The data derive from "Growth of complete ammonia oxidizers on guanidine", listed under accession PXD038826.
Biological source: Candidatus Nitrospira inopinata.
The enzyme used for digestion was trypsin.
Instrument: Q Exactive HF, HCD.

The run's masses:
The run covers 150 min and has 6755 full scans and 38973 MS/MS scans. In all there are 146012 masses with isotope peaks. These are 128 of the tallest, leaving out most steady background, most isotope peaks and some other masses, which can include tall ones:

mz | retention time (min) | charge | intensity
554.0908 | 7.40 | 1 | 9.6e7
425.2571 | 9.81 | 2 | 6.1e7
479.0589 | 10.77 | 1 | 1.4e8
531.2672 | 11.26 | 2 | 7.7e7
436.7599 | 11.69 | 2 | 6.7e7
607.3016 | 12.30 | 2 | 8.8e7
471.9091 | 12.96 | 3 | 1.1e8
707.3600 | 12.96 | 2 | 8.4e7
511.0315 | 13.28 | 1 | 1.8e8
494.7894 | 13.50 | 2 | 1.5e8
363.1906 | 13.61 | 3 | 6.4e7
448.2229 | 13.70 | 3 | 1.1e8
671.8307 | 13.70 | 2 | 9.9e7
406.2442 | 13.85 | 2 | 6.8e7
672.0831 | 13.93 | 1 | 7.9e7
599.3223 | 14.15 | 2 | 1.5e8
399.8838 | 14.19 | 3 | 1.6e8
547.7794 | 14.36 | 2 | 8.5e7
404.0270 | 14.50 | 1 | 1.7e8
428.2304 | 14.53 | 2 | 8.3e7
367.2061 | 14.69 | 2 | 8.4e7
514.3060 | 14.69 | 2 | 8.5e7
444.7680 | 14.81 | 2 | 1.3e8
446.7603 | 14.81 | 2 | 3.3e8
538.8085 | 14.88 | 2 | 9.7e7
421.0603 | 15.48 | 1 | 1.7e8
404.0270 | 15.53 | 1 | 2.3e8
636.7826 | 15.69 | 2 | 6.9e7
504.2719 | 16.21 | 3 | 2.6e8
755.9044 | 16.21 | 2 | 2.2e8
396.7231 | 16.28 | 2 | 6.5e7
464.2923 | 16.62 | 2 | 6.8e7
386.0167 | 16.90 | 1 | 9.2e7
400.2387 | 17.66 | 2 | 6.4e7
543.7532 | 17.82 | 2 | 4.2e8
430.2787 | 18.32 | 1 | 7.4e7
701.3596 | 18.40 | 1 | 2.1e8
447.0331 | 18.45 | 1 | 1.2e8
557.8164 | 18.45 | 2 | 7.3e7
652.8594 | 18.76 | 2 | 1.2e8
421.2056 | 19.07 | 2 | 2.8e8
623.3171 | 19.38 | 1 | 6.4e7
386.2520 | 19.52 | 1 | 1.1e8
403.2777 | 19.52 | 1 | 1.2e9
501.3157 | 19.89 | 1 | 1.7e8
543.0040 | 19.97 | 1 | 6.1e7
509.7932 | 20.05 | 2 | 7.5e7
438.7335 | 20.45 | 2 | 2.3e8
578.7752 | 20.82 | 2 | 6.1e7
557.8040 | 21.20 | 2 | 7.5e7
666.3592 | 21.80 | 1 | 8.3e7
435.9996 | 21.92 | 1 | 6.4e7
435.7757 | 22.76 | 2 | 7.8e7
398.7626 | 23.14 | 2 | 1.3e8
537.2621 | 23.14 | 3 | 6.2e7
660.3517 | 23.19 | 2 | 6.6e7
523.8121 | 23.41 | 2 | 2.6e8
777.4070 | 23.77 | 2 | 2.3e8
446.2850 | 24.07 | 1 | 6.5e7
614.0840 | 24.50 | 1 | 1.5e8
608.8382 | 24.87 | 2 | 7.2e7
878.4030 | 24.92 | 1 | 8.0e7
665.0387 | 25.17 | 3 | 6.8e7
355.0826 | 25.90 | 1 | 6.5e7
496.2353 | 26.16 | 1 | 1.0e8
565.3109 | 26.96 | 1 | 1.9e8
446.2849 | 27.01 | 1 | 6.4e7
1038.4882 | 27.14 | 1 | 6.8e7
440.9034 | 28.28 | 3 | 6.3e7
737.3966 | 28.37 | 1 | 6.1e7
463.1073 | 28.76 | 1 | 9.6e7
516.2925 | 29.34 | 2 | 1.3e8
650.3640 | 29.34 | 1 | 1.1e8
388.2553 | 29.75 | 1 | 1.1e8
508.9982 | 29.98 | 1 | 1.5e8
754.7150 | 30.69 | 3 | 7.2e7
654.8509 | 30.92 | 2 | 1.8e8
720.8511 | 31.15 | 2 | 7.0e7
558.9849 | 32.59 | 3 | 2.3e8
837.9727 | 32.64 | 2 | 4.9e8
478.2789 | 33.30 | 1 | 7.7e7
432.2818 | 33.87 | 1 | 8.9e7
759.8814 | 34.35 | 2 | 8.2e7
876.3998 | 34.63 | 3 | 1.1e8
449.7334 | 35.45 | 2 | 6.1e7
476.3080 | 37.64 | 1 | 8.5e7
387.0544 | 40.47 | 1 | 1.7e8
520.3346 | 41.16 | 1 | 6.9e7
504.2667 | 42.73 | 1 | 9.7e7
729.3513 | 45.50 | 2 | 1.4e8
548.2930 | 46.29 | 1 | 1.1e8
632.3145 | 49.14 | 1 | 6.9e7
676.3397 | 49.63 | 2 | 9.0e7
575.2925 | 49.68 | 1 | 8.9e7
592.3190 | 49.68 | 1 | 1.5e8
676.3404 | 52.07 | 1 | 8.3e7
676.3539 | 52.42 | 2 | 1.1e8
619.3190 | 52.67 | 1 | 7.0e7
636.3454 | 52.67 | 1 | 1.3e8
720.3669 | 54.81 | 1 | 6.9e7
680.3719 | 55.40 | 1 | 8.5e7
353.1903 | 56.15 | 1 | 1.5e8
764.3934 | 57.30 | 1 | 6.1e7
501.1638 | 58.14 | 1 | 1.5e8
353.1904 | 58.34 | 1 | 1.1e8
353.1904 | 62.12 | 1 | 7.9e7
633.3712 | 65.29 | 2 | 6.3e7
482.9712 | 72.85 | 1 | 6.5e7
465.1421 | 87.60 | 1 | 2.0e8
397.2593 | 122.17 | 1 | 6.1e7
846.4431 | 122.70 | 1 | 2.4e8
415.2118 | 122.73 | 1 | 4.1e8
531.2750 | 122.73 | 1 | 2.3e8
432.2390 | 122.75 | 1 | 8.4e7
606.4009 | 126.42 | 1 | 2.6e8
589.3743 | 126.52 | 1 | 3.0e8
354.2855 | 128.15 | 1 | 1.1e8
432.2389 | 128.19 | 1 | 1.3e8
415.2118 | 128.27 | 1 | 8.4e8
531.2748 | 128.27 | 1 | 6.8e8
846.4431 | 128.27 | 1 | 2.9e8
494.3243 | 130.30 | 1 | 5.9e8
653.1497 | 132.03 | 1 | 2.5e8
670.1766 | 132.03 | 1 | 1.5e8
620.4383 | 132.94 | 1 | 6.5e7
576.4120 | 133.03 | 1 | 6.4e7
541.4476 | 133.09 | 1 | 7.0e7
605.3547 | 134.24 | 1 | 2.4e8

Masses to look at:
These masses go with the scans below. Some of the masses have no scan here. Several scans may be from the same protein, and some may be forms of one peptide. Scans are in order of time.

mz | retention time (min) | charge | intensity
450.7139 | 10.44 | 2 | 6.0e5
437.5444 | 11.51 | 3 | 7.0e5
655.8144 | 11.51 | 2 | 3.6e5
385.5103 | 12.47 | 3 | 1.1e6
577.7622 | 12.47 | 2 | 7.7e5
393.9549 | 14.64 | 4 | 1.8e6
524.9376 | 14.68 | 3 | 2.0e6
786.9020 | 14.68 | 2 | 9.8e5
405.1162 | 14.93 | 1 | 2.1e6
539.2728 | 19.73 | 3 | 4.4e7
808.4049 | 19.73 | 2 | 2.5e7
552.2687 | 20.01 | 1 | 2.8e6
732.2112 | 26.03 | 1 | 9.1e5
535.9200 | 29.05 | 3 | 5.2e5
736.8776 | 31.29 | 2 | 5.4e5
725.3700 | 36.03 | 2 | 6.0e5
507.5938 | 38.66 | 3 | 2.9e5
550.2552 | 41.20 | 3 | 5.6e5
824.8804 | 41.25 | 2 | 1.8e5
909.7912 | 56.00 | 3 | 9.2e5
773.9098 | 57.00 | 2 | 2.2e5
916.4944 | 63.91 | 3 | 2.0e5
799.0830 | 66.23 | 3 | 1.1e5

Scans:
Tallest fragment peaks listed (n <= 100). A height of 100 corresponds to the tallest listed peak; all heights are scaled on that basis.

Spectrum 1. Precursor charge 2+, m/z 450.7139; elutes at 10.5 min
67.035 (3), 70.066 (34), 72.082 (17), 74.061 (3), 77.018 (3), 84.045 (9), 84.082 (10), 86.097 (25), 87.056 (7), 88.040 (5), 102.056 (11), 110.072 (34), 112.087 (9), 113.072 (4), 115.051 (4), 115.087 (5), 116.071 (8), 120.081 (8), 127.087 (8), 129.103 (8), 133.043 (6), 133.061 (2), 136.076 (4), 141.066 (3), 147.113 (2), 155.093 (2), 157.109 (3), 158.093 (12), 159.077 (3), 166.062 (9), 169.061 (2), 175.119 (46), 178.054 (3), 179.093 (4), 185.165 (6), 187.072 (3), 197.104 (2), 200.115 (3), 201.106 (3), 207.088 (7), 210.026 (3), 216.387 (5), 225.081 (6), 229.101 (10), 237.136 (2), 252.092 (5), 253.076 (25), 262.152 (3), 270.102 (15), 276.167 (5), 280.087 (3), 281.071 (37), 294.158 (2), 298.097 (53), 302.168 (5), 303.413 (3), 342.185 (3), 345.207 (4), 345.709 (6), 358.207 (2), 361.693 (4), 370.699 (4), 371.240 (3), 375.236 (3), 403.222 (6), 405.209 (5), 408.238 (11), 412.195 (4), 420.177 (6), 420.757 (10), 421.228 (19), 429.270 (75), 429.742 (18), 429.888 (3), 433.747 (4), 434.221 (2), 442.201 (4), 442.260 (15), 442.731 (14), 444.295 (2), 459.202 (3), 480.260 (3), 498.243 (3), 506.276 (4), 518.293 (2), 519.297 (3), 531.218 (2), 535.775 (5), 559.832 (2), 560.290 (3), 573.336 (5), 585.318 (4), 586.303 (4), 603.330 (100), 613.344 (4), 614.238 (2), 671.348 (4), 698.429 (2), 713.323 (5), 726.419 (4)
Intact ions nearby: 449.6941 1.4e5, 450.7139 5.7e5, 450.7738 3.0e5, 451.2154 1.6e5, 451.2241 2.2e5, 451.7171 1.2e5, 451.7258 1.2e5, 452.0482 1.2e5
Rank 1: C[Carbamidomethyl]HPMISR (high)
Protein: 1,4-alpha-glucan branching enzyme GlgB (glgB, A0A0S4KTH6, Candidatus Nitrospira)
Peak identities: immonium P at 70.066, immonium L/I at 86.097, immonium H at 110.072, immonium R-NH3 at 112.087, a1 at 133.043, y1-H2O at 157.109, y1-NH3 at 158.093, y1 at 175.119, internal-PM-CO at 201.106, internal-PM at 229.101, y2 at 262.152, a2 at 270.102, b2-H2O at 280.087, b2 at 298.097, y5^2 at 302.168, internal-PMI at 342.185, y3-NH3 at 358.207, y6-H2O^2 at 361.693, y6^2 at 370.699, y3 at 375.236, parent-NH3^2 at 442.201, y4 at 506.276, y5-H2O at 585.318, y5-NH3 at 586.303, y5 at 603.330

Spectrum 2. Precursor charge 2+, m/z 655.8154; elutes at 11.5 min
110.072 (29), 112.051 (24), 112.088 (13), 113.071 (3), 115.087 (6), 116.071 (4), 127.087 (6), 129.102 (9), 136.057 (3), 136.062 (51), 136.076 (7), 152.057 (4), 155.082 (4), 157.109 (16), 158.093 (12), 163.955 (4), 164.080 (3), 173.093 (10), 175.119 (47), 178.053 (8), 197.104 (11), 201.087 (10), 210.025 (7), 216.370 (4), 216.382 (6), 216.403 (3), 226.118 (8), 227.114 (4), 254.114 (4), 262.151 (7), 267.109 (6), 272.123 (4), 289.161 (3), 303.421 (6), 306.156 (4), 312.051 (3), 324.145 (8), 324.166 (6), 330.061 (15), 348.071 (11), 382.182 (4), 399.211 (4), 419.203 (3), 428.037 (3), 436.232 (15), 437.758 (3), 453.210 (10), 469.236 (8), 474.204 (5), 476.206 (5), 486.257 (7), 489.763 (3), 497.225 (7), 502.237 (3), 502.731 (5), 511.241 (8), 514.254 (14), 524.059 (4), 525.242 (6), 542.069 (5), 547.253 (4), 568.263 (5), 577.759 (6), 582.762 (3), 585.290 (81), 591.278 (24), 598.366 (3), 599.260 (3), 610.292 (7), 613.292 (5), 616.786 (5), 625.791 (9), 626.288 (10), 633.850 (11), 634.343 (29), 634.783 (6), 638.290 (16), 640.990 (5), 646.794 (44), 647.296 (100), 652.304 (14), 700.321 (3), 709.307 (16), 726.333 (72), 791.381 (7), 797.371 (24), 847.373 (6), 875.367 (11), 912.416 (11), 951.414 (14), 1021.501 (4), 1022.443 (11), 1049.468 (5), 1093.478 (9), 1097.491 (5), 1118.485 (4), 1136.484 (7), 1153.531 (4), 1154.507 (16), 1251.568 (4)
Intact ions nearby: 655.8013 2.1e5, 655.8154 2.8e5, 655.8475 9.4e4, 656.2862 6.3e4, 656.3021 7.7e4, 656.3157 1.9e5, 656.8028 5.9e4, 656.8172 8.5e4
Rank 1: RGYHPDWHSR (high)
Protein: 1,4-alpha-glucan branching enzyme GlgB (glgB, A0A0S4KTH6, Candidatus Nitrospira)
Peak identities: immonium H at 110.072, immonium R-NH3 at 112.088, immonium Y at 136.076, y1-H2O at 157.109, y1-NH3 at 158.093, y1 at 175.119, b2-NH3 at 197.104, y2 at 262.151, b5^2 at 306.156, internal-WH at 324.145, y3-NH3 at 382.182, y3 at 399.211, a4 at 486.257, b4-NH3 at 497.225, b4 at 514.254, b8^2 at 525.242, y4-NH3 at 568.263, y9^2 at 577.759, y4 at 585.290, parent-NH3^2 at 647.296, y5 at 700.321, b6-NH3 at 709.307, b6 at 726.333, y6 at 797.371, b7 at 912.416, b8 at 1049.468, y8 at 1097.491, b9-H2O at 1118.485, y9 at 1154.507

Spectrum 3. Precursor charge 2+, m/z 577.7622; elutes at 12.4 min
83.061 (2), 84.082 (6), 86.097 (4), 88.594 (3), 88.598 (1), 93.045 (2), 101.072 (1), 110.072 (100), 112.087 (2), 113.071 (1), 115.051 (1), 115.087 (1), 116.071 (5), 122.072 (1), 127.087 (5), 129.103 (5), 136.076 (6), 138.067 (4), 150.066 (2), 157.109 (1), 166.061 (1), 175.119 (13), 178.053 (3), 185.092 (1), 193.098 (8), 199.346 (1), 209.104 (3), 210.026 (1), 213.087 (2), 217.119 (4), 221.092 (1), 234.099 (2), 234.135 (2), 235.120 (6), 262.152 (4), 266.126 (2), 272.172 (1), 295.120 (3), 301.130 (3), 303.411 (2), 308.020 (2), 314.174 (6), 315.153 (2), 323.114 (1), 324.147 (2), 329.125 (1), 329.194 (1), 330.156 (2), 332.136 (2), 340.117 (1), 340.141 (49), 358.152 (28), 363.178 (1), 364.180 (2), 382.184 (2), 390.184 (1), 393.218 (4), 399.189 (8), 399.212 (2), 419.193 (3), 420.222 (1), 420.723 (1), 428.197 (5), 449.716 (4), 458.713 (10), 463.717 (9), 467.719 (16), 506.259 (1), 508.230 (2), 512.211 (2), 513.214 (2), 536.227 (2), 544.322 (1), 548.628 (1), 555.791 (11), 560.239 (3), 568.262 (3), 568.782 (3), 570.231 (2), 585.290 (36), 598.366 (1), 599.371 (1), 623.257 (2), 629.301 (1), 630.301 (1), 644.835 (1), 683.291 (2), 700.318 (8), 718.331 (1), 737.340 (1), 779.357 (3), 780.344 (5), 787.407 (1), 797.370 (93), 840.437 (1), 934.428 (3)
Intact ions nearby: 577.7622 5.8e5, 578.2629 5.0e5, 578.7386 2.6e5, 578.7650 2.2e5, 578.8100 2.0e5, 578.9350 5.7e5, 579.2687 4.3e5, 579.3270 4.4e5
Against scan 2, this peptide measures about 156.11 Da lighter. Recurring here: scan 2's y1, y2, y3, y4, y5 and y6. Shifted by that mass: scan 2's b4 to 358.152 (b3 here), b6 to 570.231 (b5 here).
Rank 1: GYHPDWHSR (high)
Protein: 1,4-alpha-glucan branching enzyme GlgB (glgB, A0A0S4KTH6, Candidatus Nitrospira)
Peak identities: immonium H at 110.072, immonium R-NH3 at 112.087, immonium Y at 136.076, y1-H2O at 157.109, y1 at 175.119, internal-PD-CO at 185.092, a2 at 193.098, internal-PD at 213.087, b2 at 221.092, internal-HP at 235.120, y2 at 262.152, internal-YH at 301.130, internal-WH at 324.147, a3 at 330.156, b3-H2O at 340.141, b3 at 358.152, y3-NH3 at 382.184, y6-H2O^2 at 390.184, y6^2 at 399.189, y3 at 399.212, y7-H2O^2 at 458.713, y7^2 at 467.719, internal-YHPD at 513.214, internal-HPDW at 536.227, y4-NH3 at 568.262, b5 at 570.231, y4 at 585.290, internal-PDWHS at 623.257, y5-NH3 at 683.291, y5 at 700.318, y6-H2O at 779.357, y6-NH3 at 780.344, y6 at 797.370, y7 at 934.428

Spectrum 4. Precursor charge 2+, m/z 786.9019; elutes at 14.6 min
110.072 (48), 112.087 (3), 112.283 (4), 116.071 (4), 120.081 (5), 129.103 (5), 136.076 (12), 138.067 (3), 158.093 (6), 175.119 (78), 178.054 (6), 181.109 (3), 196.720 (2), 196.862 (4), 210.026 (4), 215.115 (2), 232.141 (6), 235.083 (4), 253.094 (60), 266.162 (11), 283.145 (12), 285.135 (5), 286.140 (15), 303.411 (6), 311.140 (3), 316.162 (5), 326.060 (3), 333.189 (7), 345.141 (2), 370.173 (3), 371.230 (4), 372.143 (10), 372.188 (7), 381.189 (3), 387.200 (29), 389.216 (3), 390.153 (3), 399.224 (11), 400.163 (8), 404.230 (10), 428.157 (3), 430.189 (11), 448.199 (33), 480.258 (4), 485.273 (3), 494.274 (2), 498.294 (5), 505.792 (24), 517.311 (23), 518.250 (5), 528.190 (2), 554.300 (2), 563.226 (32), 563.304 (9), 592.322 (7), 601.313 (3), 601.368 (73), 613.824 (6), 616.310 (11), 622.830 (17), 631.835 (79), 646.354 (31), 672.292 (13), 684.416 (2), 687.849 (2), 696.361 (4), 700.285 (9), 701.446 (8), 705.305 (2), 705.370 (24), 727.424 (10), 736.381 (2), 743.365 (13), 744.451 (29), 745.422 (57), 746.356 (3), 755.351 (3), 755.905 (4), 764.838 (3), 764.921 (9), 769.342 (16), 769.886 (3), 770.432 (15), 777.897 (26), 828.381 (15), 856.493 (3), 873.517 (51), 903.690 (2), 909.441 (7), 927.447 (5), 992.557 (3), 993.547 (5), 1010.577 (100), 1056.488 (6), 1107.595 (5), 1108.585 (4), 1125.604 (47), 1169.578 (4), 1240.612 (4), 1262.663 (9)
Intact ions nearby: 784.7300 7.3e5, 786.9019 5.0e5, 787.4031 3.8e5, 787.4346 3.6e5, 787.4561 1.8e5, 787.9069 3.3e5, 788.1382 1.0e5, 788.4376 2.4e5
Rank 1: YFHDHKVEIATGR (high)
Protein: DUF1264 domain-containing protein (NITINOP_0635, A0A0S4KR24, Candidatus Nitrospira)
Peak identities: immonium H at 110.072, immonium R-NH3 at 112.087, immonium F at 120.081, immonium Y at 136.076, y1-NH3 at 158.093, y1 at 175.119, y2-NH3 at 215.115, y2 at 232.141, internal-HD at 253.094, internal-HK at 266.162, a2 at 283.145, internal-FH at 285.135, b2 at 311.140, y3-NH3 at 316.162, y3 at 333.189, internal-DHK at 381.189, y4-NH3 at 387.200, internal-HDH at 390.153, internal-FHD at 400.163, y4 at 404.230, b3-H2O at 430.189, b3 at 448.199, internal-DHKV at 480.258, internal-HKVE at 494.274, y9^2 at 505.792, y5 at 517.311, internal-HDHK at 518.250, y10-H2O^2 at 554.300, b4 at 563.226, y10^2 at 563.304, y11-H2O^2 at 622.830, y11^2 at 631.835, y6 at 646.354, a5 at 672.292, y12-H2O^2 at 696.361, b5 at 700.285, y12^2 at 705.370, y7 at 745.422, parent-H2O^2 at 777.897, b6 at 828.381, y8-NH3 at 856.493, y8 at 873.517, b7-H2O at 909.441, b7 at 927.447, y9-H2O at 992.557, y9-NH3 at 993.547, y9 at 1010.577, b8 at 1056.488, y10-H2O at 1107.595, y10-NH3 at 1108.585, y10 at 1125.604, b9 at 1169.578, b10 at 1240.612, y11 at 1262.663

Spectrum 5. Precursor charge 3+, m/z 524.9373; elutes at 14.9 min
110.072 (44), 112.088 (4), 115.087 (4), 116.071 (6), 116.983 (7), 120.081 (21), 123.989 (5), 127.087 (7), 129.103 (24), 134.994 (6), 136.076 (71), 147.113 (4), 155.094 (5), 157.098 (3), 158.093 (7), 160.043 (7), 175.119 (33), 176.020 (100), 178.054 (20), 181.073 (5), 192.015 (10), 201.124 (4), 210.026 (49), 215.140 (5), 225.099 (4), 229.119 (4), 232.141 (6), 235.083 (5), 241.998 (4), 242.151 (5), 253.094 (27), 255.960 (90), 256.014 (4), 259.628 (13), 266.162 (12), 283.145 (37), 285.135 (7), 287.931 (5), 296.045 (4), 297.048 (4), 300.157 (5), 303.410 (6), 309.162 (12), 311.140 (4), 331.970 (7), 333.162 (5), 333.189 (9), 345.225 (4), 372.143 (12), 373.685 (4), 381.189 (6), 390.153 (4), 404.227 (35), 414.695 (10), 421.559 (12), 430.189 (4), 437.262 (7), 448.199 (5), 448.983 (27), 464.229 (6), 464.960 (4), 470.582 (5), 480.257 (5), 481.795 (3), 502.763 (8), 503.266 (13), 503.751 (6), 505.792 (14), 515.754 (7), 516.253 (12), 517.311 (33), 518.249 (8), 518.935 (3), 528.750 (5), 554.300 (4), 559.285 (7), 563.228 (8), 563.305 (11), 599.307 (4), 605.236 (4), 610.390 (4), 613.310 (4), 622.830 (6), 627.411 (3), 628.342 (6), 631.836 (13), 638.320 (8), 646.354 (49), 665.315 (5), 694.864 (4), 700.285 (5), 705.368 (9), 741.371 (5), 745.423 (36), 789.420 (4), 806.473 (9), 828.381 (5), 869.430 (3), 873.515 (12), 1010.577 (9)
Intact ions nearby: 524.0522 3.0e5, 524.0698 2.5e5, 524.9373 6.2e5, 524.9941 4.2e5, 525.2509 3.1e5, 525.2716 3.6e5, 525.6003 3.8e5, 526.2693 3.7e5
The same neutral mass as scan 4, in a different charge state and at about the same time. The peaks in common include scan 4's y6, y7, y8, y9, y9^2, y10^2, y11^2 and y12^2.
Rank 1: YFHDHKVEIATGR (high)
Protein: DUF1264 domain-containing protein (NITINOP_0635, A0A0S4KR24, Candidatus Nitrospira)
Peak identities: immonium H at 110.072, immonium R-NH3 at 112.088, immonium F at 120.081, immonium Y at 136.076, y1-NH3 at 158.093, y1 at 175.119, internal-VE-CO at 201.124, internal-HD-CO at 225.099, internal-VE at 229.119, y2 at 232.141, internal-HD at 253.094, internal-HK at 266.162, a2 at 283.145, internal-FH at 285.135, b2 at 311.140, y3 at 333.189, internal-DHK at 381.189, internal-HDH at 390.153, y4 at 404.227, b6^2 at 414.695, y11^3 at 421.559, b3-H2O at 430.189, y8^2 at 437.262, b3 at 448.199, b7^2 at 464.229, y12^3 at 470.582, internal-DHKV at 480.257, y9^2 at 505.792, y5 at 517.311, internal-HDHK at 518.249, parent-H2O^3 at 518.935, b8^2 at 528.750, y10-H2O^2 at 554.300, b4 at 563.228, y10^2 at 563.305, y11-H2O^2 at 622.830, y6-H2O at 628.342, y11^2 at 631.836, y6 at 646.354, b5 at 700.285, y12^2 at 705.368, y7 at 745.423, b6 at 828.381, y8 at 873.515, y9 at 1010.577

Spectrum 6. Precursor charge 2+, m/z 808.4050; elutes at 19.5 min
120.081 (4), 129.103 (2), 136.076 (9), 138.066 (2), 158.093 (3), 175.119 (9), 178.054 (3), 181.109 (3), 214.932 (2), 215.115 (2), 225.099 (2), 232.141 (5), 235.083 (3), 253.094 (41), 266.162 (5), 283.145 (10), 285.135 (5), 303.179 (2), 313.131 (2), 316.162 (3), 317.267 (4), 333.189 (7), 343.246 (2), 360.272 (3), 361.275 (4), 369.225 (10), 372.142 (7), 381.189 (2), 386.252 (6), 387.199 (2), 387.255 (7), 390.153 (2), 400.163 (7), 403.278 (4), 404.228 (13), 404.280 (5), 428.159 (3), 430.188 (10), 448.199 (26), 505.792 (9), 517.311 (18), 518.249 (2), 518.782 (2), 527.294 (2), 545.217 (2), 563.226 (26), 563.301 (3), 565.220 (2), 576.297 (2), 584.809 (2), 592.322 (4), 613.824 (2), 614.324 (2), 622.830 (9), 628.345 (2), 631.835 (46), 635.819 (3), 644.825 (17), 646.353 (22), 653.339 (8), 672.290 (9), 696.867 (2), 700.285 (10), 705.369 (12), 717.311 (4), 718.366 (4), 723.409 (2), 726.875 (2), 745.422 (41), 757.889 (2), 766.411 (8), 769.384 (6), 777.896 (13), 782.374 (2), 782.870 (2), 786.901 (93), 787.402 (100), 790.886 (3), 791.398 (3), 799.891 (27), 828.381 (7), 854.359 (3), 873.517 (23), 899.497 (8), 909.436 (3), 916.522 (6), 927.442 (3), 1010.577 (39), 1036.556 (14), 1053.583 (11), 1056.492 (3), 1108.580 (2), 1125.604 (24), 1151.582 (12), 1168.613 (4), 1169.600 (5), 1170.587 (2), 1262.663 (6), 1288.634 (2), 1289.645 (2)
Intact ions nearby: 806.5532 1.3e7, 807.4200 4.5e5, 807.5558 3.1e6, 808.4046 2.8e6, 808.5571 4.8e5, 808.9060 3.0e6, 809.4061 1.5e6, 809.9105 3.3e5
Compared with scan 5, the neutral mass is about 43.01 Da heavier. The peaks in common include that scan's b5, y1, y2, y3, y4, y5, y6 and y7. Shifted by that mass, divided by the ion's charge: scan 5's y8 to 916.522, y9 to 1053.583, y9^2 to 527.294, y10^2 to 584.809, y11^2 to 653.339.
Rank 1: YFHDHK[Carbamyl]VEIATGR (fairly high)
Protein: DUF1264 domain-containing protein (NITINOP_0635, A0A0S4KR24, Candidatus Nitrospira)
Peak identities: immonium F at 120.081, immonium Y at 136.076, y1-NH3 at 158.093, y1 at 175.119, y2-NH3 at 215.115, y2 at 232.141, a2 at 283.145, y3-NH3 at 316.162, y3 at 333.189, y4-NH3 at 387.199, internal-HDH at 390.153, internal-FHD at 400.163, y4 at 404.228, b3-H2O at 430.188, b3 at 448.199, y5 at 517.311, y9-NH3^2 at 518.782, y9^2 at 527.294, b4-H2O at 545.217, b4 at 563.226, y10-NH3^2 at 576.297, y10^2 at 584.809, y6-H2O at 628.345, y11-NH3^2 at 644.825, y6 at 646.353, y11^2 at 653.339, a5 at 672.290, b5 at 700.285, y12-NH3^2 at 718.366, y12^2 at 726.875, y7 at 745.422, parent-NH3^2 at 799.891, b6-NH3 at 854.359, y8-NH3 at 899.497, y8 at 916.522, y9-NH3 at 1036.556, y9 at 1053.583, y10-NH3 at 1151.582, y10 at 1168.613, y11-NH3 at 1288.634, y11-NH3 iso1 at 1289.645

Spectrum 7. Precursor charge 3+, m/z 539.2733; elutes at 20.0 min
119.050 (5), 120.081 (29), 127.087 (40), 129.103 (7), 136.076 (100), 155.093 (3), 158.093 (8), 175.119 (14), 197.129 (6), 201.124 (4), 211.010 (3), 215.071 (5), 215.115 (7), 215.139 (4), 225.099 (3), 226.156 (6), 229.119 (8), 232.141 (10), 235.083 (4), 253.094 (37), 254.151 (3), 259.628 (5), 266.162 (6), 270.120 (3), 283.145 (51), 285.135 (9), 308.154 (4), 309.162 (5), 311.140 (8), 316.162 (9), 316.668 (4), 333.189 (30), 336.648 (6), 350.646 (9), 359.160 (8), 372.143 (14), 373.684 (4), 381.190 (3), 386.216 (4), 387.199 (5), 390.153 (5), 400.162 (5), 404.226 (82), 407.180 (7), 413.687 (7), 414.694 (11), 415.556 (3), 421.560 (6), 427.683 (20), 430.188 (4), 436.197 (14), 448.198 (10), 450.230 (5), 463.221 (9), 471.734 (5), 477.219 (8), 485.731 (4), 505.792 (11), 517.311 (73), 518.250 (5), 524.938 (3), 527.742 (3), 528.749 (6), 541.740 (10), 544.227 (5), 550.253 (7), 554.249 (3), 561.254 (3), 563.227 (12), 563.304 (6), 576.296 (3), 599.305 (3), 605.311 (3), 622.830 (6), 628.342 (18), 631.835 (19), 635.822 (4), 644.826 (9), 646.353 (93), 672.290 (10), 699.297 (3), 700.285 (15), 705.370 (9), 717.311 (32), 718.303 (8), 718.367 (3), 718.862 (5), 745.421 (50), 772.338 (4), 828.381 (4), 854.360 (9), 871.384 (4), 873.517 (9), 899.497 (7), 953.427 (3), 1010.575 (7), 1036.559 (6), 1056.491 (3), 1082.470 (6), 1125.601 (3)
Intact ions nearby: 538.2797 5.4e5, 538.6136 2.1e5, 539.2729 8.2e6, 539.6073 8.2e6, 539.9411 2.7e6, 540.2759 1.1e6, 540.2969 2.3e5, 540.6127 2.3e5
Same neutral mass as scan 6, in a different charge state and at about the same time. A modification may sit on another residue here, which would move the fragments between the two sites. Shared peaks include that scan's y1, y2, y3, y4, y5, y6 and y7.
Rank 1: [Carbamyl]-YFHDHKVEIATGR (medium)
Protein: DUF1264 domain-containing protein (NITINOP_0635, A0A0S4KR24, Candidatus Nitrospira), if the peptide is right
Peak identities: immonium F at 120.081, immonium Y at 136.076, y1-NH3 at 158.093, y1 at 175.119, internal-VE-CO at 201.124, y2-NH3 at 215.115, internal-HD-CO at 225.099, internal-VE at 229.119, y2 at 232.141, internal-HD at 253.094, internal-HK at 266.162, internal-FH at 285.135, y3-NH3 at 316.162, y3 at 333.189, internal-DHK at 381.190, y4-H2O at 386.216, y4-NH3 at 387.199, internal-HDH at 390.153, internal-FHD at 400.162, y4 at 404.226, y11^3 at 421.560, b6-NH3^2 at 427.683, b6^2 at 436.197, b7-NH3^2 at 477.219, b7^2 at 485.731, y9^2 at 505.792, y5 at 517.311, internal-HDHK at 518.250, b8-NH3^2 at 541.740, b8^2 at 550.253, y10^2 at 563.304, y11-H2O^2 at 622.830, y6-H2O at 628.342, y11^2 at 631.835, y6 at 646.353, y12^2 at 705.370, y7 at 745.421, b6-NH3 at 854.360, b6 at 871.384, y8 at 873.517, b7-NH3 at 953.427, y9 at 1010.575, b8-NH3 at 1082.470, y10 at 1125.601

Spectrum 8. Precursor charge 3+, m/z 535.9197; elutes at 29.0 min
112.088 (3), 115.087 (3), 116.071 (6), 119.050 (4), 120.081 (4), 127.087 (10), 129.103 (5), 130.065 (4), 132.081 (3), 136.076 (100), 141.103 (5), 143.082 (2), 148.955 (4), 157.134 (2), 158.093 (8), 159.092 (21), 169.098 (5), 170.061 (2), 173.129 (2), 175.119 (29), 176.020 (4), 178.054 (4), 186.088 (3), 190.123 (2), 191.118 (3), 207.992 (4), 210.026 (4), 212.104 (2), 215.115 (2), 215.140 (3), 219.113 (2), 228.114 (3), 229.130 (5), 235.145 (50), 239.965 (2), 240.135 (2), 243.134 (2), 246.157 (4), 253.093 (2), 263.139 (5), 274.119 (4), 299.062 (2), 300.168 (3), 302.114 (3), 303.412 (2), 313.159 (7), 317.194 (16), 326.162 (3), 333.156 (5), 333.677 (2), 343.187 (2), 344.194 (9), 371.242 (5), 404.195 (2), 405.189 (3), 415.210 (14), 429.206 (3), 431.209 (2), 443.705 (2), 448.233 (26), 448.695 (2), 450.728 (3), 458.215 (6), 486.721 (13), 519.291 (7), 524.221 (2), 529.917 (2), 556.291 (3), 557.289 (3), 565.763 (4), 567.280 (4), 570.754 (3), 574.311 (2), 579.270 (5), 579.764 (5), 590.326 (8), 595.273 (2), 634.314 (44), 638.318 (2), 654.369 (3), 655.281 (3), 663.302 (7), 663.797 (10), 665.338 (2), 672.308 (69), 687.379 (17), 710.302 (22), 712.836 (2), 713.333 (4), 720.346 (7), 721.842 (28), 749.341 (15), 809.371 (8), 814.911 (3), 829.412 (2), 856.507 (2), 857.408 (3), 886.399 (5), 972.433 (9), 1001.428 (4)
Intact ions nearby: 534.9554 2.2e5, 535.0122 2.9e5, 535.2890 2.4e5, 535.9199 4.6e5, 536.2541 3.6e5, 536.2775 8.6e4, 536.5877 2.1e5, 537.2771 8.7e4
Rank 1: YVWRDHDWMAAR (high)
Protein: 1,4-alpha-glucan branching enzyme GlgB (glgB, A0A0S4KTH6, Candidatus Nitrospira)
Peak identities: immonium R-NH3 at 112.088, internal-AA-CO at 115.087, immonium Y at 136.076, internal-AA at 143.082, y1-NH3 at 158.093, immonium W at 159.092, y1 at 175.119, y2-NH3 at 229.130, a2 at 235.145, y2 at 246.157, internal-DH at 253.093, b2 at 263.139, internal-DW-CO at 274.119, y3-NH3 at 300.168, internal-DW at 302.114, y3 at 317.194, internal-WR at 343.187, b6^2 at 429.206, b3-H2O at 431.209, y7^2 at 443.705, y4 at 448.233, internal-WRD at 458.215, b7^2 at 486.721, internal-RDHD at 524.221, parent-H2O^3 at 529.917, b8-H2O^2 at 570.754, y9^2 at 579.270, b8^2 at 579.764, internal-WRDH at 595.273, y5 at 634.314, y10-H2O^2 at 663.302, y10-NH3^2 at 663.797, y10^2 at 672.308, y11-H2O^2 at 712.836, y11-NH3^2 at 713.333, b5 at 720.346, y11^2 at 721.842, y6 at 749.341, a6 at 829.412, b6 at 857.408, y7 at 886.399, b7 at 972.433, y8 at 1001.428

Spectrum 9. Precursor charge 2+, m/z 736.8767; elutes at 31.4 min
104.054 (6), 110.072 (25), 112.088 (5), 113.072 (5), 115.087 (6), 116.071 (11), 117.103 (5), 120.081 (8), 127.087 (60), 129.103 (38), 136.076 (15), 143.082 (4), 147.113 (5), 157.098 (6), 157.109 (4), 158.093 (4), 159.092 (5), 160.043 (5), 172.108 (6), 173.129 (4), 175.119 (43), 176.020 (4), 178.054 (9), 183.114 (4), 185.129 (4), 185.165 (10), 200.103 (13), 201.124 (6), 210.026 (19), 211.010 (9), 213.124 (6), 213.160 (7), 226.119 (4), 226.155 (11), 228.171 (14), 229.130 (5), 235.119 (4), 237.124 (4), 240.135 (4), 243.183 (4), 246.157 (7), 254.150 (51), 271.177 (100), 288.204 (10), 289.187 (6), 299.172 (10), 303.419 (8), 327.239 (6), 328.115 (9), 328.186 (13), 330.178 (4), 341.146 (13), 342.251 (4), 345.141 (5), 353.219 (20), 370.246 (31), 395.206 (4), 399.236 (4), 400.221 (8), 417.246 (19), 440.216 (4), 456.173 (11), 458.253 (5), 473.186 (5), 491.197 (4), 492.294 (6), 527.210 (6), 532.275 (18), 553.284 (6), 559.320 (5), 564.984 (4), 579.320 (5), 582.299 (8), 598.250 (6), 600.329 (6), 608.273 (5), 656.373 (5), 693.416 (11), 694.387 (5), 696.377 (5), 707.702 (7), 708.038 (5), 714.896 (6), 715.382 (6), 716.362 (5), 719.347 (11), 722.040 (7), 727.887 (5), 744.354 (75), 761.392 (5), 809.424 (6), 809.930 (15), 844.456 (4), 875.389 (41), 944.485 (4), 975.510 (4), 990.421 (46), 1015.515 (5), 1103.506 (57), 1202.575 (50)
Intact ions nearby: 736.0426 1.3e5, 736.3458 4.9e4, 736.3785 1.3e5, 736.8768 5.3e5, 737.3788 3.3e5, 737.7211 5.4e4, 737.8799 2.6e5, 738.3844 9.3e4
Rank 1: VK[Carbamyl]VLDMPDDQAAK (fairly high)
Protein: DUF1264 domain-containing protein (NITINOP_0635, A0A0S4KR24, Candidatus Nitrospira)
Peak identities: immonium M at 104.054, internal-AA-CO at 115.087, y1-H2O at 129.103, internal-AA at 143.082, y1 at 147.113, internal-QA-CO at 172.108, internal-VL-CO at 185.165, internal-QA at 200.103, y2-NH3 at 201.124, internal-VL at 213.160, a2 at 243.183, b2-NH3 at 254.150, b2 at 271.177, y3 at 289.187, internal-PDD at 328.115, internal-VLD at 328.186, a3 at 342.251, b3-NH3 at 353.219, b3 at 370.246, y4-H2O at 399.236, y4-NH3 at 400.221, y4 at 417.246, internal-PDDQ at 456.173, internal-PDDQA at 527.210, y5 at 532.275, internal-PDDQAA at 598.250, y7 at 744.354, b7-NH3 at 809.424, y8 at 875.389, y9 at 990.421, y10 at 1103.506, y11 at 1202.575

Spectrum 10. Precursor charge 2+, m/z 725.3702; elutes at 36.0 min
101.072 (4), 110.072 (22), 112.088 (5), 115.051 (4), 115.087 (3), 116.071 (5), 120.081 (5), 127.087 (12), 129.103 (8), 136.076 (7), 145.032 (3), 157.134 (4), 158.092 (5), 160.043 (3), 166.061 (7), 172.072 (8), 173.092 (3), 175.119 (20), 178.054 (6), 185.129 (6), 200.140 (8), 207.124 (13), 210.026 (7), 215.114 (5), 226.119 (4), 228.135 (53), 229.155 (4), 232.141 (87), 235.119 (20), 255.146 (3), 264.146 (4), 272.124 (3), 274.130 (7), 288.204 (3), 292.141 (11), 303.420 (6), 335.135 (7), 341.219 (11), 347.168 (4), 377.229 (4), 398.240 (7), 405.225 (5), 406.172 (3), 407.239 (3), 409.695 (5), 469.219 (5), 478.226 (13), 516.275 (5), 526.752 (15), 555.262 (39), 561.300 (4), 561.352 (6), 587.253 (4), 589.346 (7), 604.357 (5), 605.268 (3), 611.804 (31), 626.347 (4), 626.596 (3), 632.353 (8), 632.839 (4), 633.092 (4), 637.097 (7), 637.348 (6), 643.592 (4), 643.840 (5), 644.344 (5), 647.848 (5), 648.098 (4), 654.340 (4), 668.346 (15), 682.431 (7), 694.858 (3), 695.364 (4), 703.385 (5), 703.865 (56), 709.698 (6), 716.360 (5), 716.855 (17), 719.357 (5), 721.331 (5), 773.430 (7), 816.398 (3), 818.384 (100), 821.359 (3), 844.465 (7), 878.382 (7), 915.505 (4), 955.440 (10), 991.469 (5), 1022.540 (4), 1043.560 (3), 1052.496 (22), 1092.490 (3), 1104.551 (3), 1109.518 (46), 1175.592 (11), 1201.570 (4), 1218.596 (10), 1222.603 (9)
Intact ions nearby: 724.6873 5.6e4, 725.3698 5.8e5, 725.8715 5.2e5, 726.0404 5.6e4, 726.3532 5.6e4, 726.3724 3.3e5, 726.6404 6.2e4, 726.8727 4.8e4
Rank 1: [Carbamyl]-ALLGPHPC[Carbamidomethyl]TIDGR (fairly high)
Protein: 1,4-alpha-glucan branching enzyme GlgB (glgB, A0A0S4KTH6, Candidatus Nitrospira)
Peak identities: immonium H at 110.072, immonium R-NH3 at 112.088, b1 at 115.051, y1-NH3 at 158.092, y1 at 175.119, a2 at 200.140, internal-PH-CO at 207.124, y2-NH3 at 215.114, b2 at 228.135, y2 at 232.141, internal-PH at 235.119, internal-GPH at 292.141, b3 at 341.219, y3 at 347.168, b4 at 398.240, internal-LGPH at 405.225, y7^2 at 409.695, y8-H2O^2 at 469.219, y8^2 at 478.226, y9^2 at 526.752, y10^2 at 555.262, y5 at 561.300, internal-PC[Carbamidomethyl]TID at 587.253, a6 at 604.357, y11^2 at 611.804, b6 at 632.353, y12^2 at 668.346, parent-H2O^2 at 716.360, parent-NH3^2 at 716.855, y6 at 721.331, y7 at 818.384, y8 at 955.440, y9 at 1052.496, y10-NH3 at 1092.490, y10 at 1109.518, b11 at 1218.596, y11 at 1222.603

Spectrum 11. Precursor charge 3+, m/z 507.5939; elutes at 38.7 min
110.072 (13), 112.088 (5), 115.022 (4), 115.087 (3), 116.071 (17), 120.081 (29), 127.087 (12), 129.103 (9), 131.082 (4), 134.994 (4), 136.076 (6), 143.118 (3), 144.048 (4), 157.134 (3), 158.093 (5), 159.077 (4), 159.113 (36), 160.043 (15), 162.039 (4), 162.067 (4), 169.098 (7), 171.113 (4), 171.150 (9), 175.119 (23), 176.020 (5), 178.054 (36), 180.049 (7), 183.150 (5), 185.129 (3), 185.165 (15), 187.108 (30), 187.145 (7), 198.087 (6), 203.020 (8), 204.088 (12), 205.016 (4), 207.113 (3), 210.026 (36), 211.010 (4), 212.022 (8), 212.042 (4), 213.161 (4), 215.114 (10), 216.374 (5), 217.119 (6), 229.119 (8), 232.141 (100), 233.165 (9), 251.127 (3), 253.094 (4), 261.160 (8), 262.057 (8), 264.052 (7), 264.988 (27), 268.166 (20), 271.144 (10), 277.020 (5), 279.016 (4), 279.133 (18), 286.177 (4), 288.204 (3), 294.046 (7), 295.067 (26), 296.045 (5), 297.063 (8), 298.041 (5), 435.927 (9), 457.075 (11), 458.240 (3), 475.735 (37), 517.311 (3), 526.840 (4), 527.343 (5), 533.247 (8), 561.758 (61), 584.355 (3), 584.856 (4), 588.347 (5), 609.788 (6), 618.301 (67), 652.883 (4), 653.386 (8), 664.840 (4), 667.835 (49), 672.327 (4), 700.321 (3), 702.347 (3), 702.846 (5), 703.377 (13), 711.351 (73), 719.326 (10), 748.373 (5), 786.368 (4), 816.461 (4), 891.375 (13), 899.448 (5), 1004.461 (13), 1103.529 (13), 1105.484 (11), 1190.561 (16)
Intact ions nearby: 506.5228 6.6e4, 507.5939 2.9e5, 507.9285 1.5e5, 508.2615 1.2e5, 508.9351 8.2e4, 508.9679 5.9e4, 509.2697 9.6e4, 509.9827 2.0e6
Rank 1: VSVIGDFNRWDGR (high)
Protein: 1,4-alpha-glucan branching enzyme GlgB (glgB, A0A0S4KTH6, Candidatus Nitrospira)
Peak identities: immonium R-NH3 at 112.088, immonium F at 120.081, internal-IG-CO at 143.118, y1-NH3 at 158.093, a2 at 159.113, b2-H2O at 169.098, internal-IG at 171.113, y1 at 175.119, internal-VI-CO at 185.165, b2 at 187.108, internal-VI at 213.161, y2-NH3 at 215.114, y2 at 232.141, b3-H2O at 268.166, b3 at 286.177, y7^2 at 475.735, y4 at 533.247, y9^2 at 561.758, y10-NH3^2 at 609.788, y10^2 at 618.301, y11^2 at 667.835, y5-NH3 at 672.327, y12-H2O^2 at 702.347, y12-H2O^2 iso1 at 702.846, y12^2 at 711.351, y6-NH3 at 786.368, y9-NH3 at 1105.484

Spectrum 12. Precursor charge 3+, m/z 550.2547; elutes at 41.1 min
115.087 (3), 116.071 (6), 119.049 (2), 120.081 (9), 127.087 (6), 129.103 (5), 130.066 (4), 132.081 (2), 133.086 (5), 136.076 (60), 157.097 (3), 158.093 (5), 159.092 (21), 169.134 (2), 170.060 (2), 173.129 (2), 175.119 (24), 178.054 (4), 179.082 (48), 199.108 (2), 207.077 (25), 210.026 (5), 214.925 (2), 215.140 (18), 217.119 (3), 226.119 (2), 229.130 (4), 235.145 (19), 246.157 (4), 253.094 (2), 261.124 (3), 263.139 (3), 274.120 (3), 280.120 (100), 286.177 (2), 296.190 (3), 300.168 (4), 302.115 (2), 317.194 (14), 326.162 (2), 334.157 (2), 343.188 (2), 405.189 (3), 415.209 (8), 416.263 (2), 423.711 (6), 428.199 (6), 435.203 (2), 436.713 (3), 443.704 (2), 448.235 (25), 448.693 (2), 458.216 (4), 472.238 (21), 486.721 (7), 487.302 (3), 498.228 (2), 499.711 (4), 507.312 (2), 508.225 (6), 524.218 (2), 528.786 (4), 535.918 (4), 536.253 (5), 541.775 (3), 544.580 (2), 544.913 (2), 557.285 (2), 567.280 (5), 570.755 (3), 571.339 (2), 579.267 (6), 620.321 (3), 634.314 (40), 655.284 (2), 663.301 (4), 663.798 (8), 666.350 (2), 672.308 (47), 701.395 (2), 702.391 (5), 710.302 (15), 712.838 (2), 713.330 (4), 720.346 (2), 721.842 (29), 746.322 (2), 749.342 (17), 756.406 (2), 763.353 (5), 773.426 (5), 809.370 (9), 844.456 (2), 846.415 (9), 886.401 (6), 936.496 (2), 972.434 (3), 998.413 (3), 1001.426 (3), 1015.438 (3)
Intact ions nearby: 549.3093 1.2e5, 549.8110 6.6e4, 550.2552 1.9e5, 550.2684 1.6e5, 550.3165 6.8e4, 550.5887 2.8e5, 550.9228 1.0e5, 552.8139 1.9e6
Compared with scan 8, this peptide measures about 43.00 Da heavier. Recurring here: scan 8's y5, y6, y7, y7^2, y8, y9^2, y10^2 and y11^2. Shifted by that mass, divided by the ion's charge: scan 8's b5 to 763.353, b7 to 1015.438, b7^2 to 508.225.
Rank 1: [Carbamyl]-YVWRDHDWMAAR (fairly high)
Protein: 1,4-alpha-glucan branching enzyme GlgB (glgB, A0A0S4KTH6, Candidatus Nitrospira)
Peak identities: immonium Y at 136.076, y1-NH3 at 158.093, immonium W at 159.092, y1 at 175.119, a1 at 179.082, b1 at 207.077, y2-NH3 at 229.130, y2 at 246.157, internal-DH at 253.094, internal-DW-CO at 274.120, y3-NH3 at 300.168, internal-DW at 302.115, y3 at 317.194, internal-WR at 343.188, y7^2 at 443.704, y4 at 448.235, internal-WRD at 458.216, b7-NH3^2 at 499.711, b7^2 at 508.225, parent-NH3^3 at 544.580, parent-NH3^3 iso1 at 544.913, internal-VWRD at 557.285, y9-NH3^2 at 570.755, y9^2 at 579.267, y5 at 634.314, y10-H2O^2 at 663.301, y10-NH3^2 at 663.798, y10^2 at 672.308, y11-H2O^2 at 712.838, y11-NH3^2 at 713.330, y11^2 at 721.842, b5-NH3 at 746.322, y6 at 749.342, b5 at 763.353, y7 at 886.401, b7-NH3 at 998.413, y8 at 1001.426, b7 at 1015.438

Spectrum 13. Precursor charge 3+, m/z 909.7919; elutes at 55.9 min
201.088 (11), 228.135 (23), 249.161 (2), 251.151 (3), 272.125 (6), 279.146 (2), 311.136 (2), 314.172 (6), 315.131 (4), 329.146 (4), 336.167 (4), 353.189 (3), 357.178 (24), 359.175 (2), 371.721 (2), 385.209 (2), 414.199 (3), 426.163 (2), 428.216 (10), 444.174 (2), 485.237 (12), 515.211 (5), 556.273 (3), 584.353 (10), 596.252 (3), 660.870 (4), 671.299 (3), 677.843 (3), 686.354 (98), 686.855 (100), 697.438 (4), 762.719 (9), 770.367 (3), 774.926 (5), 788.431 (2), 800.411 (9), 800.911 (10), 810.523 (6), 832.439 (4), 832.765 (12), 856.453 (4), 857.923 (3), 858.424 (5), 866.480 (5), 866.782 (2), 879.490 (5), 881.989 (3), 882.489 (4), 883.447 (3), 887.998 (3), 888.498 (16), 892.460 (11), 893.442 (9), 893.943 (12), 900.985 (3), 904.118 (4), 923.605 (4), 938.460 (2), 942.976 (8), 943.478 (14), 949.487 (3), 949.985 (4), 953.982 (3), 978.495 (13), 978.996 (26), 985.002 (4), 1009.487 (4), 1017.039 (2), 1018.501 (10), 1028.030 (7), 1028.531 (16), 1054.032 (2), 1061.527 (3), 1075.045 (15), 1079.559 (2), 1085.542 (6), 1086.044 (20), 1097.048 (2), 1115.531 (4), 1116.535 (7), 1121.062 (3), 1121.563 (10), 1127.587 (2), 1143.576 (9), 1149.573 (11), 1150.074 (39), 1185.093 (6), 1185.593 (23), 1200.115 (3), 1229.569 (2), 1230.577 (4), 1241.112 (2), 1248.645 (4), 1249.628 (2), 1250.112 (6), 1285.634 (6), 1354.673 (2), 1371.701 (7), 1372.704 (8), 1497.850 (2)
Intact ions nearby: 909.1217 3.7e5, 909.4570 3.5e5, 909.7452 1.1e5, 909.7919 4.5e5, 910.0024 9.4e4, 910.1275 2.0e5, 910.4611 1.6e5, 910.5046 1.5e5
Rank 1: [Carbamyl]-STPLHLEQDDLDRLIAGTHWNPR (very low)
Protein: 1,4-alpha-glucan branching enzyme GlgB (glgB, A0A0S4KTH6, Candidatus Nitrospira), if the peptide is right
Peak identities: b3-H2O at 311.136, b3 at 329.146, y11^2 at 660.870, y13^2 at 774.926, y20^3 at 800.411, y14^2 at 832.439, y21^3 at 832.765, parent-NH3^3 at 904.118, y8 at 938.460, y16^2 at 953.982, y17^2 at 1018.501, y18^2 at 1075.045, y19^2 at 1143.576, y20^2 at 1200.115, y21^2 at 1248.645

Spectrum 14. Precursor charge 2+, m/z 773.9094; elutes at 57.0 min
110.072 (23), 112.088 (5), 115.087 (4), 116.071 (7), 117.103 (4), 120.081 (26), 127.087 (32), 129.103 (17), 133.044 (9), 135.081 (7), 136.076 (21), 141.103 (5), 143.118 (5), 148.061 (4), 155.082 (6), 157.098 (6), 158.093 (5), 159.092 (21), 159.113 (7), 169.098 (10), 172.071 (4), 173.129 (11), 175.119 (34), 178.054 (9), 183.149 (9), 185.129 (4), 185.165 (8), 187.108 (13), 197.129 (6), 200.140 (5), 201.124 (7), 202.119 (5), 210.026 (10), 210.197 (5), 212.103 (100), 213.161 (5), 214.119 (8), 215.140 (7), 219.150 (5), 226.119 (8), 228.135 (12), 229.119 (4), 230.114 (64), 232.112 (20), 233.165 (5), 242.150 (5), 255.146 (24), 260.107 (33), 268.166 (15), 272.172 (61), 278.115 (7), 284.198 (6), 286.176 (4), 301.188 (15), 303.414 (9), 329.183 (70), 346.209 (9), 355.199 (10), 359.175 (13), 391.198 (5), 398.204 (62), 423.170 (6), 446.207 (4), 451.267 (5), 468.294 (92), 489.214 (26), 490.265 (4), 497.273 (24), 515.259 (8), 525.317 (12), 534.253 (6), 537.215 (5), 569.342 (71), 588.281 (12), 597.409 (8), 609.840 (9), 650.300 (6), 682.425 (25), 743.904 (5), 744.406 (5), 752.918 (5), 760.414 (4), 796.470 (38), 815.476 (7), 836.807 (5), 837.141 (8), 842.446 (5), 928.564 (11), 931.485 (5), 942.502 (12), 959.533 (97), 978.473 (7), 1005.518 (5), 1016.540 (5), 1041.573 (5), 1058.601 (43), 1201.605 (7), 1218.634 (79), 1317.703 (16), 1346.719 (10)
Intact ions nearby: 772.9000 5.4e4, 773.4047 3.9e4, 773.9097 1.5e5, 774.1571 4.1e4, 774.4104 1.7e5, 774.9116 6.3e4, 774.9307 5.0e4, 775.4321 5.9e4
Rank 1: [Carbamyl]-SVVC[Carbamidomethyl]VYNLTPVPR (fairly high)
Protein: 1,4-alpha-glucan branching enzyme GlgB (glgB, A0A0S4KTH6, Candidatus Nitrospira)
Peak identities: immonium R-NH3 at 112.088, immonium C(cam) at 133.044, immonium Y at 136.076, y1-NH3 at 158.093, y1 at 175.119, internal-PV at 197.129, internal-NL-CO at 200.140, a2 at 202.119, b2-H2O at 212.103, internal-LT at 215.140, internal-NL at 228.135, b2 at 230.114, internal-VC[Carbamidomethyl]-CO at 232.112, y2-NH3 at 255.146, internal-VC[Carbamidomethyl] at 260.107, y2 at 272.172, internal-YN at 278.115, a3 at 301.188, b3 at 329.183, internal-VVC[Carbamidomethyl] at 359.175, internal-YNL at 391.198, internal-C[Carbamidomethyl]VY at 423.170, y4-NH3 at 451.267, y4 at 468.294, b4 at 489.214, internal-VYNL at 490.265, internal-C[Carbamidomethyl]VYN at 537.215, y5 at 569.342, b5 at 588.281, y6 at 682.425, y7 at 796.470, y8-NH3 at 942.502, y8 at 959.533, b8 at 978.473, y9-NH3 at 1041.573, y9 at 1058.601, y10-NH3 at 1201.605, y10 at 1218.634, y11 at 1317.703

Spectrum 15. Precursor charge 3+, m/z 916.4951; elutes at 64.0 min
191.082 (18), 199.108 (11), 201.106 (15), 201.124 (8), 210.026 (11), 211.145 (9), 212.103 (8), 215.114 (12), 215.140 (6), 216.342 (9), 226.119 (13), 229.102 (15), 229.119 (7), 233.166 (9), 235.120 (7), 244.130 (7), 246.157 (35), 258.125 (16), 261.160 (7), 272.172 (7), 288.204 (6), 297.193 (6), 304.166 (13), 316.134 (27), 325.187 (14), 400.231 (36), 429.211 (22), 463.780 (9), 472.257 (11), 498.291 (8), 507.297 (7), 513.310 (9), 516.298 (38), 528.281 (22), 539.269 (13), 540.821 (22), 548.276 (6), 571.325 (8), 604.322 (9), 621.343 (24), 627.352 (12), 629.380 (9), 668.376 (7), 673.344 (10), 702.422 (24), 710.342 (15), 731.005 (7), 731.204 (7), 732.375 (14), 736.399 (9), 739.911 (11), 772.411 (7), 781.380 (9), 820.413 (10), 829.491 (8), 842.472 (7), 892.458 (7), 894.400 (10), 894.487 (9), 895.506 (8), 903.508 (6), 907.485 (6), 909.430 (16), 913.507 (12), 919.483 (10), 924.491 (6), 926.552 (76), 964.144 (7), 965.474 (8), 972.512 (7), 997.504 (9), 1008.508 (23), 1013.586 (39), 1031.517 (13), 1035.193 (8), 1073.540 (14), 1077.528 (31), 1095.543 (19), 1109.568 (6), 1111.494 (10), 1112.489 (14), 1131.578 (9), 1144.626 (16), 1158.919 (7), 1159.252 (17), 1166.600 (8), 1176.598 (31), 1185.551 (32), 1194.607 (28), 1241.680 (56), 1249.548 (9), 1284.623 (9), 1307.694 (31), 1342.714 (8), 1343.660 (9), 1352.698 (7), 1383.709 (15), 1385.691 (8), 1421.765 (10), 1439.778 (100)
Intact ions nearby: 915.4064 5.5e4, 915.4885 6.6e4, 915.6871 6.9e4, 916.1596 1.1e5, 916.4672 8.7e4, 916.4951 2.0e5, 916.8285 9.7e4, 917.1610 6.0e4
Rank 1: AWFPHAAQVSVIPTPMSPSLIPMIR with an M+1 precursor (high)
Protein: 1,4-alpha-glucan branching enzyme GlgB (glgB, A0A0S4KTH6, Candidatus Nitrospira)
Peak identities: internal-PT at 199.108, internal-PM-CO at 201.106, internal-SL at 201.124, internal-IP at 211.145, internal-PM at 229.102, internal-PH at 235.120, b2 at 258.125, y2 at 288.204, internal-PMS at 316.134, y8^2 at 463.780, y9-H2O^2 at 498.291, y9^2 at 507.297, y4 at 516.298, b10-H2O^2 at 539.269, b10^2 at 548.276, internal-PHAAQV at 604.322, y11^2 at 621.343, y5 at 629.380, b6 at 710.342, b7 at 781.380, y7 at 829.491, b8 at 909.430, y8 at 926.552, b9 at 1008.508, y9 at 1013.586, b10-H2O at 1077.528, b10 at 1095.543, y10 at 1144.626, b11-H2O at 1176.598, b11 at 1194.607, y11 at 1241.680, b12 at 1307.694, y12 at 1342.714, y13-H2O at 1421.765, y13 at 1439.778

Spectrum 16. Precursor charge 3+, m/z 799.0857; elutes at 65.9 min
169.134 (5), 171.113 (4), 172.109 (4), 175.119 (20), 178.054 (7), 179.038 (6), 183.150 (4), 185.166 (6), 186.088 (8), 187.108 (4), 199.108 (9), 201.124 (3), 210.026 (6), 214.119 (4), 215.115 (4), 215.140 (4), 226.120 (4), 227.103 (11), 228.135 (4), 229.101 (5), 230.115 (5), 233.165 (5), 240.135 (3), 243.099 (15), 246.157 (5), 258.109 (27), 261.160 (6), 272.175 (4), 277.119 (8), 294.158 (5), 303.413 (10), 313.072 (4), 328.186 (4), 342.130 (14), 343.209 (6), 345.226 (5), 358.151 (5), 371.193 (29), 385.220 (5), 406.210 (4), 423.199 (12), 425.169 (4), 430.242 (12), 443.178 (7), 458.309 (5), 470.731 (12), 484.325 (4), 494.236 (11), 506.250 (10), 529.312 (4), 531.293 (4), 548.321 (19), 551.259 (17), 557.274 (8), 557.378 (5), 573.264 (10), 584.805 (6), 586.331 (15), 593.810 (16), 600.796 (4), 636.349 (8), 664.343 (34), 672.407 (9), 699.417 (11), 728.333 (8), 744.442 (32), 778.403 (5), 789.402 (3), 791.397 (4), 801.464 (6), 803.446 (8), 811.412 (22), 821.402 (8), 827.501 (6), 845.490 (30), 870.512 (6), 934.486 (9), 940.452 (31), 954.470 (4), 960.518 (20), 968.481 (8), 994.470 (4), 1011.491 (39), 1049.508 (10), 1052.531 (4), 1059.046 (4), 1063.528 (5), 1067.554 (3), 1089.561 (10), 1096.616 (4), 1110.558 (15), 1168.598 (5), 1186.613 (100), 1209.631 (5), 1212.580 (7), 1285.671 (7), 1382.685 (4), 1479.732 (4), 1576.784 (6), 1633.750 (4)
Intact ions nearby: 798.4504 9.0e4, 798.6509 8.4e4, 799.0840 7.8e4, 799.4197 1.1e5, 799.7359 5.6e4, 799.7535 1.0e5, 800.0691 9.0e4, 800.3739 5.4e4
Rank 1: [Carbamyl]-LHEAGLFEAVVPEDTPVPLYR (fairly high)
Protein: 1,4-alpha-glucan branching enzyme GlgB (glgB, A0A0S4KTH6, Candidatus Nitrospira)
Peak identities: internal-GL at 171.113, y1 at 175.119, internal-TP at 199.108, internal-PE at 227.103, internal-LF-CO at 233.165, internal-EAG at 258.109, internal-LF at 261.160, internal-FE at 277.119, b2 at 294.158, internal-PED at 342.130, internal-EAGL at 371.193, b7^2 at 406.210, b3 at 423.199, internal-PEDT at 443.178, b8^2 at 470.731, b4 at 494.236, b9^2 at 506.250, y4-NH3 at 531.293, y4 at 548.321, b5 at 551.259, y10-H2O^2 at 584.805, y10^2 at 593.810, a6 at 636.349, b6 at 664.343, y6 at 744.442, b7 at 811.412, y7 at 845.490, b8 at 940.452, y8 at 960.518, b9 at 1011.491, y9 at 1089.561, b10 at 1110.558, y10-H2O at 1168.598, y10 at 1186.613, b11 at 1209.631, y11 at 1285.671

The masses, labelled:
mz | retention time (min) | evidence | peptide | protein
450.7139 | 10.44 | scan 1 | C[Carbamidomethyl]HPMISR | glgB
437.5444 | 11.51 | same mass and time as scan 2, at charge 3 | RGYHPDWHSR | glgB
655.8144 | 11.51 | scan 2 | RGYHPDWHSR | glgB
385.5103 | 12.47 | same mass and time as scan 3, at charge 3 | GYHPDWHSR | glgB
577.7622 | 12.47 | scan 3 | GYHPDWHSR | glgB
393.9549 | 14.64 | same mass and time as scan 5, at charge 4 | YFHDHKVEIATGR | DUF1264 domain-containing protein (A0A0S4KR24)
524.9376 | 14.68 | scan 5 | YFHDHKVEIATGR | DUF1264 domain-containing protein (A0A0S4KR24)
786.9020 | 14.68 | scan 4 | YFHDHKVEIATGR | DUF1264 domain-containing protein (A0A0S4KR24)
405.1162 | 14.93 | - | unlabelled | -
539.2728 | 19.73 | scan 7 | [Carbamyl]-YFHDHKVEIATGR (uncertain) | DUF1264 domain-containing protein (A0A0S4KR24), if the peptide is right
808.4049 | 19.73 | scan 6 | YFHDHK[Carbamyl]VEIATGR | DUF1264 domain-containing protein (A0A0S4KR24)
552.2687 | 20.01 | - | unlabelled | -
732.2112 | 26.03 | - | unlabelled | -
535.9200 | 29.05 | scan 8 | YVWRDHDWMAAR | glgB
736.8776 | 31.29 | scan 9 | VK[Carbamyl]VLDMPDDQAAK | DUF1264 domain-containing protein (A0A0S4KR24)
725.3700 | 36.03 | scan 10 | [Carbamyl]-ALLGPHPC[Carbamidomethyl]TIDGR | glgB
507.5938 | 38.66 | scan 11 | VSVIGDFNRWDGR | glgB
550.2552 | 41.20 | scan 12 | [Carbamyl]-YVWRDHDWMAAR | glgB
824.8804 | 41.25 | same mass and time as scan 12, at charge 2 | [Carbamyl]-YVWRDHDWMAAR | glgB
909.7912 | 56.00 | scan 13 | [Carbamyl]-STPLHLEQDDLDRLIAGTHWNPR (only a guess) | glgB, if the peptide is right
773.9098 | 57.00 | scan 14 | [Carbamyl]-SVVC[Carbamidomethyl]VYNLTPVPR | glgB
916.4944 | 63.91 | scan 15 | AWFPHAAQVSVIPTPMSPSLIPMIR with an M+1 precursor | glgB
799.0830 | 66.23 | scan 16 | [Carbamyl]-LHEAGLFEAVVPEDTPVPLYR | glgB

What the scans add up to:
- Scans 1, 2, 3, 8, 10, 11, 12, 14, 15 and 16: 9 peptides of 1,4-alpha-glucan branching enzyme GlgB (glgB, A0A0S4KTH6, Candidatus Nitrospira). These scans cover residues 25-37, 44-89, 157-176, 234-245, 377-386 and 662-674 of its 738 residues. Scan 13 may belong here too.
- Scans 4, 5, 6 and 9: 2 peptides of DUF1264 domain-containing protein (NITINOP_0635, A0A0S4KR24, Candidatus Nitrospira). These scans cover residues 105-130 of its 173 residues. Scan 7 may belong here too.